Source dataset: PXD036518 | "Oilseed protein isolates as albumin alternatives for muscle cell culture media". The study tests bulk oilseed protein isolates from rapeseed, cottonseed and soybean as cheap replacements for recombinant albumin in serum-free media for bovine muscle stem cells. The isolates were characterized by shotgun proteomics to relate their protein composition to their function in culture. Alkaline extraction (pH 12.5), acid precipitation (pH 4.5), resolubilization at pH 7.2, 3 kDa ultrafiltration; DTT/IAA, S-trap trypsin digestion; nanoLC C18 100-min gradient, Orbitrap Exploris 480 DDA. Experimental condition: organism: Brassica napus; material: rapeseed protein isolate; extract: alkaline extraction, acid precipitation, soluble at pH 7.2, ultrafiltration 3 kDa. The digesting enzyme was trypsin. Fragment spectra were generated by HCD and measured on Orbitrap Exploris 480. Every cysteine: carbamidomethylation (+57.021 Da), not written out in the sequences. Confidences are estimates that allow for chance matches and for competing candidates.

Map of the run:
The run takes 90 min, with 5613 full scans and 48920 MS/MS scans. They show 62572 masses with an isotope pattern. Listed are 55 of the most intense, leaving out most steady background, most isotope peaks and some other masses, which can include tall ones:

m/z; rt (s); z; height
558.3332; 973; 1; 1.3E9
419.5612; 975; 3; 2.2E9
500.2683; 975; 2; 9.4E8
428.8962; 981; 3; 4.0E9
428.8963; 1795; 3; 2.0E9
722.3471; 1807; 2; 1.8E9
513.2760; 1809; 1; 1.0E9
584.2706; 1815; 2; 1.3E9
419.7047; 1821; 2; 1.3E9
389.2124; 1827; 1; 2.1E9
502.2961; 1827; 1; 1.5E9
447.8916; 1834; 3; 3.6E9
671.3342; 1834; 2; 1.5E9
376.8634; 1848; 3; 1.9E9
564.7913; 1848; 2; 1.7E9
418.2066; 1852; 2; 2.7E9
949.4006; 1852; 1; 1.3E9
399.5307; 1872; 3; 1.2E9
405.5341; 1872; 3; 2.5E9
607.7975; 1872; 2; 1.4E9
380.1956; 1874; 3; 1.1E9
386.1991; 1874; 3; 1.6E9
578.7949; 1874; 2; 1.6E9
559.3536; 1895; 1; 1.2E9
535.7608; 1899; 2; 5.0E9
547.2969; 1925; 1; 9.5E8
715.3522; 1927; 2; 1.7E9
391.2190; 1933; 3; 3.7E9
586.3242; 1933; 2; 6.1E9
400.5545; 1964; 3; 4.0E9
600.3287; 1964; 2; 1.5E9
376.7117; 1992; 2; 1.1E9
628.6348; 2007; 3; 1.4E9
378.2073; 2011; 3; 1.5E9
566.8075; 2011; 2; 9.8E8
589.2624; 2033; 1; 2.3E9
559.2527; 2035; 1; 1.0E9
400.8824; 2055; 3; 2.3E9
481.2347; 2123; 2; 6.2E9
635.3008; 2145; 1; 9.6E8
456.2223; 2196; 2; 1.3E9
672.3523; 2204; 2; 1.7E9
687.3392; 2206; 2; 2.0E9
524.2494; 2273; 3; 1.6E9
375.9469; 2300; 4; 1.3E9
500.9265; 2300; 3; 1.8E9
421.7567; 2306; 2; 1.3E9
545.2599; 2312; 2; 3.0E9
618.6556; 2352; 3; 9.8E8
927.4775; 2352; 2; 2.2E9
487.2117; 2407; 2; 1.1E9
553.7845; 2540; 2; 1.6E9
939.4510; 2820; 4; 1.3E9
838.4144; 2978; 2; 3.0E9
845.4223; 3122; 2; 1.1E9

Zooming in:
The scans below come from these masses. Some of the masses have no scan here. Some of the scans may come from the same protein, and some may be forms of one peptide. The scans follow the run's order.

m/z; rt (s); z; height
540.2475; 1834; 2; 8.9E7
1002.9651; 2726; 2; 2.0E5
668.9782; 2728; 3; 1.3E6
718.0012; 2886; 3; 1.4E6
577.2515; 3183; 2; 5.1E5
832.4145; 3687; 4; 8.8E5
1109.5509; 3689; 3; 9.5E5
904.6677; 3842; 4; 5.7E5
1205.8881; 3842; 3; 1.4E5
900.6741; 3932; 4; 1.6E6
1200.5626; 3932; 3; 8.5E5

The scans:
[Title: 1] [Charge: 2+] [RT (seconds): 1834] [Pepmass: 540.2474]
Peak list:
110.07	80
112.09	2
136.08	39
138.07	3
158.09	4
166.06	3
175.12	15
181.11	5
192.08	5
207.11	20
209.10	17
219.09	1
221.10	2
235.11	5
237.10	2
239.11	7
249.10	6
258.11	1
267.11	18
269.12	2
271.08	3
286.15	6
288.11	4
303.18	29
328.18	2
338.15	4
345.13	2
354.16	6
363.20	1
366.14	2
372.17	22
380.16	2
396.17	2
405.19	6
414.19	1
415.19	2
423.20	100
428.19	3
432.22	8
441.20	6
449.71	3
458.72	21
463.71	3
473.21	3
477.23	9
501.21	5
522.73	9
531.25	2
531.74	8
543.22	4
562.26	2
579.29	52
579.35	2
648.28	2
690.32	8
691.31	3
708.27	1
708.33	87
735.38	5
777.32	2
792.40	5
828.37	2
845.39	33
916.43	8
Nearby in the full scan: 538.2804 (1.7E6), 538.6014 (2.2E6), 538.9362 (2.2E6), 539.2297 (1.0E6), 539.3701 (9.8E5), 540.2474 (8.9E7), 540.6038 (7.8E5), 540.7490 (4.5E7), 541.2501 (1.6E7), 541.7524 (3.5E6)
Ion assignments: {"Imm-H": 110.07, "Imm-R-17": 112.09, "Imm-Y": 136.08, "y(1)-17": 158.09, "y(1)": 175.12, "int AH-28": 181.11, "a(2)": 207.11, "int AH": 209.10, "b(2)": 235.11, "int HE-28": 239.11, "int HE-18": 249.10, "int EQ": 258.11, "int HE": 267.11, "y(2)-17": 286.15, "y(2)": 303.18, "int AHE": 338.15, "b(3)-18": 354.16, "b(3)": 372.17, "b(6)-18^2": 380.16, "y(6)-18^2": 414.19, "y(6)^2": 423.20, "y(3)": 432.22, "y(7)-18^2": 449.71, "y(7)^2": 458.72, "a(4)": 473.21, "b(4)": 501.21, "precursor-18^2": 531.25, "precursor-17^2": 531.74, "int HEFE": 543.22, "y(4)-17": 562.26, "y(4)": 579.29, "b(5)": 648.28, "y(5)-18": 690.32, "y(5)": 708.33, "b(6)": 777.32, "y(6)-17": 828.37, "y(6)": 845.39, "y(7)": 916.43}
Best candidate: YAHEFEQR [0.99]

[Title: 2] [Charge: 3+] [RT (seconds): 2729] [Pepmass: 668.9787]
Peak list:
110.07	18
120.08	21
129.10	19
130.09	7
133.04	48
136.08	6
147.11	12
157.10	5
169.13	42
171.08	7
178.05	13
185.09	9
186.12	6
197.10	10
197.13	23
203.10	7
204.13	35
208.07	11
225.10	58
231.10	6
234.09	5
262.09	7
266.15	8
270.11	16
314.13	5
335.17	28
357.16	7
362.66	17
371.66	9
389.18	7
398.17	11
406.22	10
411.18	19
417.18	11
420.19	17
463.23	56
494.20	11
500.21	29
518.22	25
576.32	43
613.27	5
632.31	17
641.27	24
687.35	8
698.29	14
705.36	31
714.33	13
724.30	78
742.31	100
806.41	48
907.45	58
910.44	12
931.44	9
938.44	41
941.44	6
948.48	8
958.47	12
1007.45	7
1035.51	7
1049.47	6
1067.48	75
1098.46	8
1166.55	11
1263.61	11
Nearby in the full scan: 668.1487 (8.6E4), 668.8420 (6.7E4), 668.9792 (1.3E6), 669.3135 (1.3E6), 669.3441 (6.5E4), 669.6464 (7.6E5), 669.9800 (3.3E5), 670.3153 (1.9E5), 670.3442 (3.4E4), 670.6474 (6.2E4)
Ion assignments: {"Imm-H": 110.07, "Imm-F": 120.08, "y(1)-18": 129.10, "y(1)-17": 130.09, "Imm-C(cam)": 133.04, "y(1)": 147.11, "int PV-28": 169.13, "int TT-18": 185.09, "y(2)-18": 186.12, "a(2)": 197.10, "int PV": 197.13, "int TT": 203.10, "y(2)": 204.13, "b(2)": 225.10, "int TE": 231.10, "int CT-28": 234.09, "int CT": 262.09, "int PGD": 270.11, "y(3)": 335.17, "int PVC": 357.16, "b(7)-18^2": 362.66, "b(7)^2": 371.66, "y(4)-17": 389.18, "y(4)": 406.22, "b(8)-18^2": 411.18, "int PGDF": 417.18, "b(8)^2": 420.19, "y(5)": 463.23, "b(5)": 494.20, "int PGDFT": 518.22, "y(6)": 576.32, "a(6)": 613.27, "y(12)^2": 632.31, "b(6)": 641.27, "y(7)-18": 687.35, "y(7)": 705.36, "b(7)-18": 724.30, "b(7)": 742.31, "y(8)": 806.41, "y(9)": 907.45, "a(9)": 910.44, "b(9)": 938.44, "y(10)-18": 1049.47, "y(10)": 1067.48, "b(10)": 1098.46, "y(11)": 1166.55, "y(12)": 1263.61}
Best candidate: SHPGDFTPVCTTELGAMGK [0.99]

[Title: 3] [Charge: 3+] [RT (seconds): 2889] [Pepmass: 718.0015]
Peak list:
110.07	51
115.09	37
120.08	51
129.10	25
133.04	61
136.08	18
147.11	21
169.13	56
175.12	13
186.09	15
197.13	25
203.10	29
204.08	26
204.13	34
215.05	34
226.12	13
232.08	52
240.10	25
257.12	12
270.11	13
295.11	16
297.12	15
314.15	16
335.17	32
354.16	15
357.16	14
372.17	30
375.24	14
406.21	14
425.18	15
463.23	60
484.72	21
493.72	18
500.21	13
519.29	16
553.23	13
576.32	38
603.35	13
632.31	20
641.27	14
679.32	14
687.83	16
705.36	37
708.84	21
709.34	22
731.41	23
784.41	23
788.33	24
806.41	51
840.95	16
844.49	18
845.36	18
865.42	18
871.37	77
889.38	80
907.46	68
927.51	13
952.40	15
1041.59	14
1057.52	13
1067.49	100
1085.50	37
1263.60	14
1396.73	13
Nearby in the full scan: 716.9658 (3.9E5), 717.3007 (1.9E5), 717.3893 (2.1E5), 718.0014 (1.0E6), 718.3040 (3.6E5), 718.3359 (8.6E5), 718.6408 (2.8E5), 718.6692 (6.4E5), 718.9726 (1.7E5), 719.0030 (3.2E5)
Relative to scan 2, the neutral mass is about 147.07 Da heavier. Recurring here: scan 2's y(5), y(6), y(7), y(8), y(9), y(10), y(12) and y(12)^2. Moved by the same mass, divided by the ion's charge: that scan's b(2) to 372.17 (b(3) here), b(5) to 641.27 (b(6) here), b(6) to 788.33 (b(7) here), b(7) to 889.38 (b(8) here), b(8)^2 to 493.72 (b(9)^2 here).
Ion assignments: {"Imm-H": 110.07, "Imm-F": 120.08, "y(1)-18": 129.10, "Imm-C(cam)": 133.04, "y(1)": 147.11, "int PV-28": 169.13, "int PV": 197.13, "int TT": 203.10, "y(2)": 204.13, "int PGD": 270.11, "y(3)": 335.17, "b(3)-18": 354.16, "int PVC": 357.16, "b(3)": 372.17, "y(4)": 406.21, "y(5)": 463.23, "b(9)-18^2": 484.72, "b(9)^2": 493.72, "y(6)": 576.32, "y(12)^2": 632.31, "b(6)": 641.27, "y(7)": 705.36, "b(7)": 788.33, "y(8)": 806.41, "b(8)-18": 871.37, "b(8)": 889.38, "y(9)": 907.46, "y(10)": 1067.49, "b(10)": 1085.50, "y(12)": 1263.60}
Best candidate: FSHPGDFTPVCTTELGAMGK [0.99]

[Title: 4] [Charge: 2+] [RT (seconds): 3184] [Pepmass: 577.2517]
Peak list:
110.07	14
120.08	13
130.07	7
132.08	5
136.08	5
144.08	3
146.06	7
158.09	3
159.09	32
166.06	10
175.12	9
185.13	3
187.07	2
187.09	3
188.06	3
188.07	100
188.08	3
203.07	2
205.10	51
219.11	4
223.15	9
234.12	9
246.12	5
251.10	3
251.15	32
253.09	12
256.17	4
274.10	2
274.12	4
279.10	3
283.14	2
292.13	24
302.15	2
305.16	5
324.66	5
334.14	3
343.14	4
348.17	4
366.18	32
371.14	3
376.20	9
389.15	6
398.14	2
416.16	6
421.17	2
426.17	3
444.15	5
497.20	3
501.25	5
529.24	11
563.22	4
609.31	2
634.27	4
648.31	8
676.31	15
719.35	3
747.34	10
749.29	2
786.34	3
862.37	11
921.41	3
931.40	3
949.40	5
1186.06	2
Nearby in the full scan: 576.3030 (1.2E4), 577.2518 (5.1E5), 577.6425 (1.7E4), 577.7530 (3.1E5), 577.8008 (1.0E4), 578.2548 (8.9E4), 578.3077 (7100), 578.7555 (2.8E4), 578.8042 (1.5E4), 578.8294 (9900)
Ion assignments: {"Imm-H": 110.07, "Imm-F": 120.08, "Imm-Y": 136.08, "Imm-W": 159.09, "int AD": 187.07, "y(1)-18": 187.09, "int DS": 203.07, "y(1)": 205.10, "int FA": 219.11, "a(2)": 223.15, "int DY-28": 251.10, "b(2)": 251.15, "int HD": 253.09, "int ADS": 274.10, "y(2)-18": 274.12, "int DY": 279.10, "y(2)": 292.13, "int FAD": 334.14, "b(3)-18": 348.17, "b(3)": 366.18, "y(3)-18": 389.15, "int HDY": 416.16, "int FADS": 421.17, "int DYFA": 497.20, "a(4)": 501.25, "b(4)": 529.24, "int HDYF": 563.22, "a(5)": 648.31, "b(5)": 676.31, "a(6)": 719.35, "b(6)": 747.34, "b(7)": 862.37, "a(8)": 921.41, "b(8)-18": 931.40, "b(8)": 949.40}
Best candidate: LHDYFADSW [0.99]

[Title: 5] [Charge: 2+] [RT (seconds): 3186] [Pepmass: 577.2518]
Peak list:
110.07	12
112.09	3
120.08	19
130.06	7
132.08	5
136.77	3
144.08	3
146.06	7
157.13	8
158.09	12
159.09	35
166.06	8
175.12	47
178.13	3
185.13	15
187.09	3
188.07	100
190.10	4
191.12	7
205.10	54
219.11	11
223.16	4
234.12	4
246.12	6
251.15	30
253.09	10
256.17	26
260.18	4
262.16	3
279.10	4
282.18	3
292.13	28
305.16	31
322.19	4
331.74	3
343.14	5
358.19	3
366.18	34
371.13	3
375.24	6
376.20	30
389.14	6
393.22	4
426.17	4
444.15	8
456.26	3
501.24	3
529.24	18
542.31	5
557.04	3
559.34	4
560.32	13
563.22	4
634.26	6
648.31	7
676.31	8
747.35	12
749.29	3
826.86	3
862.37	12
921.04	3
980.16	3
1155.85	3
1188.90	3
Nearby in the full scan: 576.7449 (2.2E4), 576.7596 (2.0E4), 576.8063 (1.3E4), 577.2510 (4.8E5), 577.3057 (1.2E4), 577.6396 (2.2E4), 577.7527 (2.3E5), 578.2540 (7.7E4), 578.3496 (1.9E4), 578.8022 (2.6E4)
Same precursor as scan 4 and at about the same time. The peaks in common include that scan's b(2), b(3), b(4), b(5), b(6), b(7), y(1) and y(2).
Ion assignments: {"Imm-H": 110.07, "Imm-F": 120.08, "Imm-W": 159.09, "y(1)-18": 187.09, "y(1)": 205.10, "a(2)": 223.16, "b(2)": 251.15, "y(2)": 292.13, "b(3)": 366.18, "y(3)-18": 389.14, "int DYF": 426.17, "a(4)": 501.24, "b(4)": 529.24, "int HDYF": 563.22, "a(5)": 648.31, "b(5)": 676.31, "b(6)": 747.35, "b(7)": 862.37}
Best candidate: LHDYFADSW [0.99]

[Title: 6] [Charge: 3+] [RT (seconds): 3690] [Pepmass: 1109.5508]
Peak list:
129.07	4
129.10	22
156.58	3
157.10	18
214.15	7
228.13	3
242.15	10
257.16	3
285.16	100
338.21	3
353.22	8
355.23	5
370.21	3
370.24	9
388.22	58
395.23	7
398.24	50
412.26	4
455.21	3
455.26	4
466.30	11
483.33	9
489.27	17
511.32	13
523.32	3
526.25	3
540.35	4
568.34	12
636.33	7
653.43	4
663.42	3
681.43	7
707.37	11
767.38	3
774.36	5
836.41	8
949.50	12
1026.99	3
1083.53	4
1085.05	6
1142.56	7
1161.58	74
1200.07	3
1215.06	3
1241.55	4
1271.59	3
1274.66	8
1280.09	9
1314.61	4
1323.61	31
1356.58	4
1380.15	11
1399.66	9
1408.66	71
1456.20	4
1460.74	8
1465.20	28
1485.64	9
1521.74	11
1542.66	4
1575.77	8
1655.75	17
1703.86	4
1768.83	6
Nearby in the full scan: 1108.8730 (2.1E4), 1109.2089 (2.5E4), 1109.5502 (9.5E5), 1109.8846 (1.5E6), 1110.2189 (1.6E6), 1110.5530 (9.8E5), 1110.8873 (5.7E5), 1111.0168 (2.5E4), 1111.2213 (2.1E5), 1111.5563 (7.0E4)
Ion assignments: {"a(2)": 129.10, "b(2)": 157.10, "int QL-28": 214.15, "int VQ": 228.13, "int QL": 242.15, "a(3)": 257.16, "b(3)": 285.16, "int QLL": 355.23, "y(4)-18": 370.21, "a(4)": 370.24, "y(4)": 388.22, "b(4)": 398.24, "int QLLG": 412.26, "int PDIE": 455.21, "a(5)": 483.33, "y(5)": 489.27, "b(5)": 511.32, "int PDIEA": 526.25, "a(6)": 540.35, "b(6)": 568.34, "y(6)": 636.33, "a(7)": 653.43, "b(7)-18": 663.42, "b(7)": 681.43, "y(7)": 707.37, "y(8)": 836.41, "y(9)": 949.50, "b(18)^2": 1026.99, "b(19)^2": 1083.53, "y(19)^2": 1085.05, "y(20)^2": 1142.56, "y(11)": 1161.58, "y(21)^2": 1200.07, "y(22)-17^2": 1271.59, "y(12)": 1274.66, "y(22)^2": 1280.09, "y(23)-18^2": 1314.61, "y(23)^2": 1323.61, "y(24)^2": 1380.15, "y(25)-18^2": 1399.66, "y(25)^2": 1408.66, "y(26)-18^2": 1456.20, "y(13)": 1460.74, "y(26)^2": 1465.20, "y(27)^2": 1521.74, "y(14)": 1575.77, "y(15)": 1703.86}
Best candidate: GVQLLGLSCDDIQSHKDWIPDIEAFTPGSK [0.99]

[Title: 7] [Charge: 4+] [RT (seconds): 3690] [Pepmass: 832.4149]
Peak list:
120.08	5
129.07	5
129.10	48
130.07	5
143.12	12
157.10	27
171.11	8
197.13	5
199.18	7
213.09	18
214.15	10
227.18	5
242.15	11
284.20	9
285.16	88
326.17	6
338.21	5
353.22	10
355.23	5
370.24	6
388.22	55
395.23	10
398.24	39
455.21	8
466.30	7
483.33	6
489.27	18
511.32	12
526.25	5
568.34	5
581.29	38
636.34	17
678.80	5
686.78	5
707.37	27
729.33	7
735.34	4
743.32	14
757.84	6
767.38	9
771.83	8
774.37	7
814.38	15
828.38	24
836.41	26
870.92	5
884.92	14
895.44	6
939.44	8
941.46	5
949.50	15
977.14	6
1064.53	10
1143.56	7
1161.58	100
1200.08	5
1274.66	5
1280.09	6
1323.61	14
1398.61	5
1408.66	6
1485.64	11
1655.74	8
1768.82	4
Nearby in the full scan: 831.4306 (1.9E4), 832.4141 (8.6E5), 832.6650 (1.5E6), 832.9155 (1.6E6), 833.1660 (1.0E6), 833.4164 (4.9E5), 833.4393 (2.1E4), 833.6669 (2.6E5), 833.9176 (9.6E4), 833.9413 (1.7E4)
The same neutral mass as scan 6, at another charge and at about the same time. Shared peaks include scan 6's y(8), y(9), y(11), y(12), y(21)^2, y(22)^2, y(23)^2 and y(25)^2.
Ion assignments: {"Imm-F": 120.08, "a(2)": 129.10, "int LG-28": 143.12, "b(2)": 157.10, "int LG": 171.11, "int LL-28": 199.18, "int PD": 213.09, "int QL-28": 214.15, "int LL": 227.18, "int QL": 242.15, "int LLG": 284.20, "b(3)": 285.16, "int IPD": 326.17, "int QLL": 355.23, "a(4)": 370.24, "y(4)": 388.22, "b(4)": 398.24, "int PDIE": 455.21, "a(5)": 483.33, "y(5)": 489.27, "b(5)": 511.32, "int PDIEA": 526.25, "b(6)": 568.34, "y(11)^2": 581.29, "y(6)": 636.34, "y(7)": 707.37, "y(8)": 836.41, "y(25)^3": 939.44, "y(9)": 949.50, "y(26)^3": 977.14, "y(10)": 1064.53, "y(11)-18": 1143.56, "y(11)": 1161.58, "y(21)^2": 1200.08, "y(12)": 1274.66, "y(22)^2": 1280.09, "y(23)^2": 1323.61, "y(25)^2": 1408.66}
Best candidate: GVQLLGLSCDDIQSHKDWIPDIEAFTPGSK [0.99]

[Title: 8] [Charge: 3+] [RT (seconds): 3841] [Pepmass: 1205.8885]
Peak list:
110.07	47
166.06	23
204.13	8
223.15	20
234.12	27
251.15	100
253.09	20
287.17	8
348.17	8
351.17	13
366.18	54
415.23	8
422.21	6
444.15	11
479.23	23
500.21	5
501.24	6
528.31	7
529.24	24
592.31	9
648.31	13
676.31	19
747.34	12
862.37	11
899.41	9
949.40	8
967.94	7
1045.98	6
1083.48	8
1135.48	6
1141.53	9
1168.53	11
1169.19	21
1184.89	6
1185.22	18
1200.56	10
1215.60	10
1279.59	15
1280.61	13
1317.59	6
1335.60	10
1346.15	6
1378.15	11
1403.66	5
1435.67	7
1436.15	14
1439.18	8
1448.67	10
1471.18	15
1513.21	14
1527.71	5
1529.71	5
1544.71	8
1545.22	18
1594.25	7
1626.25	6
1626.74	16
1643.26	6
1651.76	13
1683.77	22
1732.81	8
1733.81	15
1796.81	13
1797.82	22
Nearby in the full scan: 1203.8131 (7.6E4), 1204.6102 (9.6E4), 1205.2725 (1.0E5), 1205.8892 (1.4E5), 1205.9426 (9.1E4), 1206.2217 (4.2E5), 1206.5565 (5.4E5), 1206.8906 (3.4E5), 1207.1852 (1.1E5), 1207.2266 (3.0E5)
Compared with scan 5, the neutral mass is about 2462.15 Da heavier. Shared peaks include scan 5's b(2), b(3), b(4), b(5), b(6) and b(7).
Ion assignments: {"Imm-H": 110.07, "y(2)": 204.13, "a(2)": 223.15, "b(2)": 251.15, "int HD": 253.09, "y(3)-64": 287.17, "b(3)-18": 348.17, "y(3)": 351.17, "b(3)": 366.18, "y(5)-64": 415.23, "y(4)": 422.21, "y(5)": 479.23, "a(4)": 501.24, "y(6)-64": 528.31, "b(4)": 529.24, "y(6)": 592.31, "a(5)": 648.31, "b(5)": 676.31, "b(6)": 747.34, "b(7)": 862.37, "b(8)": 949.40, "y(10)": 1083.48, "b(9)": 1135.48, "y(12)-64": 1215.60, "y(12)": 1279.59, "b(11)-18": 1317.59, "b(11)": 1335.60, "b(12)": 1448.67, "y(14)": 1527.71, "y(17)-64": 1732.81, "y(17)-64 M+1": 1733.81, "y(17)": 1796.81, "y(17) M+1": 1797.82}
Best candidate: LHDYFADSWTVLFSHPGDFTPVCTTELGAM[Oxidation]GK [0.99]

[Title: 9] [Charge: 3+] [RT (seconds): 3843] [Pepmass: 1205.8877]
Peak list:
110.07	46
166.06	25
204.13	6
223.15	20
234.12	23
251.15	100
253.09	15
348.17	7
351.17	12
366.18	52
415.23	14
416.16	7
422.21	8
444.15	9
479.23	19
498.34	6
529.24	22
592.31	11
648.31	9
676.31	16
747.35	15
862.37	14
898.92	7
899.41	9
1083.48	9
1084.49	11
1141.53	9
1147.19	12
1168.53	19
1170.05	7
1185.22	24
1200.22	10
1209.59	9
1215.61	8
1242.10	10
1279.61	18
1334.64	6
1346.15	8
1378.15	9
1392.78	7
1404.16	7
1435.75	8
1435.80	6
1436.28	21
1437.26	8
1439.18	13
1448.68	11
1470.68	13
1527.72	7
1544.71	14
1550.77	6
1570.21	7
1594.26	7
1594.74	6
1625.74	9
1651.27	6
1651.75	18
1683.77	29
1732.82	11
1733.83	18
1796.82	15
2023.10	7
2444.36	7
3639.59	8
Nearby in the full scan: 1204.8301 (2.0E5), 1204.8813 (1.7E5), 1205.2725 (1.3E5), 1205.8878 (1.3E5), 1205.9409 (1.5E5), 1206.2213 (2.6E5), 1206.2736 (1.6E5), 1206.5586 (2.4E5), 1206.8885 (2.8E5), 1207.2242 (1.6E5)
Same precursor as scan 8 and at about the same time. The peaks in common include scan 8's y(3), y(4), y(5), y(6), y(10), y(12), y(14) and y(17).
Ion assignments: {"Imm-H": 110.07, "y(2)": 204.13, "a(2)": 223.15, "b(2)": 251.15, "int HD": 253.09, "b(3)-18": 348.17, "y(3)": 351.17, "b(3)": 366.18, "y(5)-64": 415.23, "int HDY": 416.16, "y(4)": 422.21, "y(5)": 479.23, "b(4)": 529.24, "y(6)": 592.31, "a(5)": 648.31, "b(5)": 676.31, "b(6)": 747.35, "b(7)": 862.37, "y(17)^2": 898.92, "y(17)^2 M+1": 899.41, "y(10)": 1083.48, "y(20)^2": 1084.49, "precursor-17^3": 1200.22, "y(12)-64": 1215.61, "y(12)": 1279.61, "b(12)": 1448.68, "y(27)^2": 1470.68, "y(14)": 1527.72, "y(29)^2": 1625.74, "y(17)-64": 1732.82, "y(17)-64 M+1": 1733.83, "y(17)": 1796.82}
Best candidate: LHDYFADSWTVLFSHPGDFTPVCTTELGAM[Oxidation]GK [0.99]

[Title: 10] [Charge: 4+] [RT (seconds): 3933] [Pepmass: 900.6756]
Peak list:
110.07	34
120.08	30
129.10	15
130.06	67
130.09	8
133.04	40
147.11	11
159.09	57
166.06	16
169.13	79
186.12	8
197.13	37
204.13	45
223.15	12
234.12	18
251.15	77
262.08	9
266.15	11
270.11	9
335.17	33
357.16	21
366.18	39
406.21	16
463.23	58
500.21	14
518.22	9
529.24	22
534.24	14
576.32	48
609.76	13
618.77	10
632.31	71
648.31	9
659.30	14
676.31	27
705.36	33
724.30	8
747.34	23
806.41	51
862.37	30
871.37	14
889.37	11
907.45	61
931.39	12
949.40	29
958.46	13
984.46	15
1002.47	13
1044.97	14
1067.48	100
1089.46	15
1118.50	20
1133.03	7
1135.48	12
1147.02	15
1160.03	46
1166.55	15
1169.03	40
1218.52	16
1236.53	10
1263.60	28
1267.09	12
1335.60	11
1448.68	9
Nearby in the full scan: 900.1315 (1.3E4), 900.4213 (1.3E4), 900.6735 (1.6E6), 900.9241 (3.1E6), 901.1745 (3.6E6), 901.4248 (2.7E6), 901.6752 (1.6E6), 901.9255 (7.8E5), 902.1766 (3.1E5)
Relative to scan 9, this peptide measures about 15.97 Da lighter. The peaks in common include that scan's b(2), b(3), b(4), b(5), b(6), b(7), b(12) and y(2).
Ion assignments: {"Imm-H": 110.07, "Imm-F": 120.08, "y(1)-18": 129.10, "y(1)-17": 130.09, "Imm-C(cam)": 133.04, "y(1)": 147.11, "Imm-W": 159.09, "int PV-28": 169.13, "y(2)-18": 186.12, "int PV": 197.13, "y(2)": 204.13, "a(2)": 223.15, "b(2)": 251.15, "int CT": 262.08, "int PGD": 270.11, "y(3)": 335.17, "int PVC": 357.16, "b(3)": 366.18, "y(4)": 406.21, "y(5)": 463.23, "int PGDFT": 518.22, "b(4)": 529.24, "y(10)^2": 534.24, "y(6)": 576.32, "b(10)-18^2": 609.76, "b(10)^2": 618.77, "y(12)^2": 632.31, "a(5)": 648.31, "b(11)-18^2": 659.30, "b(5)": 676.31, "y(7)": 705.36, "b(6)": 747.34, "y(8)": 806.41, "b(7)": 862.37, "y(9)": 907.45, "b(8)-18": 931.39, "b(8)": 949.40, "b(18)^2": 1044.97, "y(10)": 1067.48, "b(19)^2": 1118.50, "y(21)^2": 1133.03, "b(9)": 1135.48, "b(20)-18^2": 1160.03, "y(11)": 1166.55, "b(20)^2": 1169.03, "b(10)-18": 1218.52, "b(10)": 1236.53, "y(12)": 1263.60, "b(22)^2": 1267.09, "b(11)": 1335.60, "b(12)": 1448.68}
Best candidate: LHDYFADSWTVLFSHPGDFTPVCTTELGAMGK [0.99]

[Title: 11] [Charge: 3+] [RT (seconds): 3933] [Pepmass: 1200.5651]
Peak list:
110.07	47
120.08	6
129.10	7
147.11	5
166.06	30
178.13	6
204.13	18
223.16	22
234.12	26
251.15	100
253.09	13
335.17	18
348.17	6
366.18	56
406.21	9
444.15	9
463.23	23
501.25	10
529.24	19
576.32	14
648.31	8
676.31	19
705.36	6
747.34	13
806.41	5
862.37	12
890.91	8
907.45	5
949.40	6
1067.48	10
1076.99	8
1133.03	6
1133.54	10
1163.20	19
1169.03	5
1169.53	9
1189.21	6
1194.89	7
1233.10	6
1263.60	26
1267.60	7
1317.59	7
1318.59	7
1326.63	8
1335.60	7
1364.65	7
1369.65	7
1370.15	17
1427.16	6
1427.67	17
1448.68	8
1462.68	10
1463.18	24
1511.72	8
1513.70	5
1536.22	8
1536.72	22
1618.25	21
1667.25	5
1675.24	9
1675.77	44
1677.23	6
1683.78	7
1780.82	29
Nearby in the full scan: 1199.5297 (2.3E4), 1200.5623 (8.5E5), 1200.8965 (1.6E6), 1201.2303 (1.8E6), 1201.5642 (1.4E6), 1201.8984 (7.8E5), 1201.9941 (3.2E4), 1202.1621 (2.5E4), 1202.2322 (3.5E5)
The same neutral mass as scan 10, in a different charge state and at about the same time. Shared peaks include scan 10's y(5), y(6), y(7), y(8), y(9), y(10), y(12) and y(21)^2.
Ion assignments: {"Imm-H": 110.07, "Imm-F": 120.08, "y(1)-18": 129.10, "y(1)": 147.11, "y(2)": 204.13, "a(2)": 223.16, "b(2)": 251.15, "int HD": 253.09, "y(3)": 335.17, "b(3)-18": 348.17, "b(3)": 366.18, "y(4)": 406.21, "y(5)": 463.23, "a(4)": 501.25, "b(4)": 529.24, "y(6)": 576.32, "a(5)": 648.31, "b(5)": 676.31, "y(7)": 705.36, "b(6)": 747.34, "y(8)": 806.41, "b(7)": 862.37, "y(17)^2": 890.91, "y(9)": 907.45, "b(8)": 949.40, "y(10)": 1067.48, "y(21)^2": 1133.03, "y(21)^2 M+1": 1133.54, "b(20)^2": 1169.03, "b(20)^2 M+1": 1169.53, "precursor-17^3": 1194.89, "y(23)^2": 1233.10, "y(12)": 1263.60, "b(11)-18": 1317.59, "b(11)-18 M+1": 1318.59, "b(11)": 1335.60, "y(13)": 1364.65, "y(25)^2": 1369.65, "y(25)^2 M+1": 1370.15, "y(26)^2": 1427.16, "y(26)^2 M+1": 1427.67, "b(12)": 1448.68, "y(27)^2": 1462.68, "y(27)^2 M+1": 1463.18, "y(14)": 1511.72, "y(28)^2": 1536.22, "y(28)^2 M+1": 1536.72, "y(16)": 1683.78, "y(17)": 1780.82}
Best candidate: LHDYFADSWTVLFSHPGDFTPVCTTELGAMGK [0.99]

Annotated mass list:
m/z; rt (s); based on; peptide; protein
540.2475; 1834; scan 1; YAHEFEQR; Peroxiredoxin (A0A816L1W2)
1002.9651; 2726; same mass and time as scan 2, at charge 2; SHPGDFTPVCTTELGAMGK; Peroxiredoxin (A0A816L1W2)
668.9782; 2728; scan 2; SHPGDFTPVCTTELGAMGK; Peroxiredoxin (A0A816L1W2)
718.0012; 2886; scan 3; FSHPGDFTPVCTTELGAMGK; Peroxiredoxin (A0A816L1W2)
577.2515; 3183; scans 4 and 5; LHDYFADSW; Peroxiredoxin (A0A816L1W2)
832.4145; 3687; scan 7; GVQLLGLSCDDIQSHKDWIPDIEAFTPGSK; Peroxiredoxin (A0A816L1W2)
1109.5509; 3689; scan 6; GVQLLGLSCDDIQSHKDWIPDIEAFTPGSK; Peroxiredoxin (A0A816L1W2)
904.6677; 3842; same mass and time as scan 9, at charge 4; LHDYFADSWTVLFSHPGDFTPVCTTELGAM[Oxidation]GK; Peroxiredoxin (A0A816L1W2)
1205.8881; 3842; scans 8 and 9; LHDYFADSWTVLFSHPGDFTPVCTTELGAM[Oxidation]GK; Peroxiredoxin (A0A816L1W2)
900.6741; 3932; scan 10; LHDYFADSWTVLFSHPGDFTPVCTTELGAMGK; Peroxiredoxin (A0A816L1W2)
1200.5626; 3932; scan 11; LHDYFADSWTVLFSHPGDFTPVCTTELGAMGK; Peroxiredoxin (A0A816L1W2)

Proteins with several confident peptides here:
- Scans 1, 2, 3, 4, 5, 6, 7, 8, 9, 10 and 11: 6 peptides of Peroxiredoxin (DARMORV10_C05P35800.1, A0A816L1W2). These scans cover residues 24-93 of its 216 residues.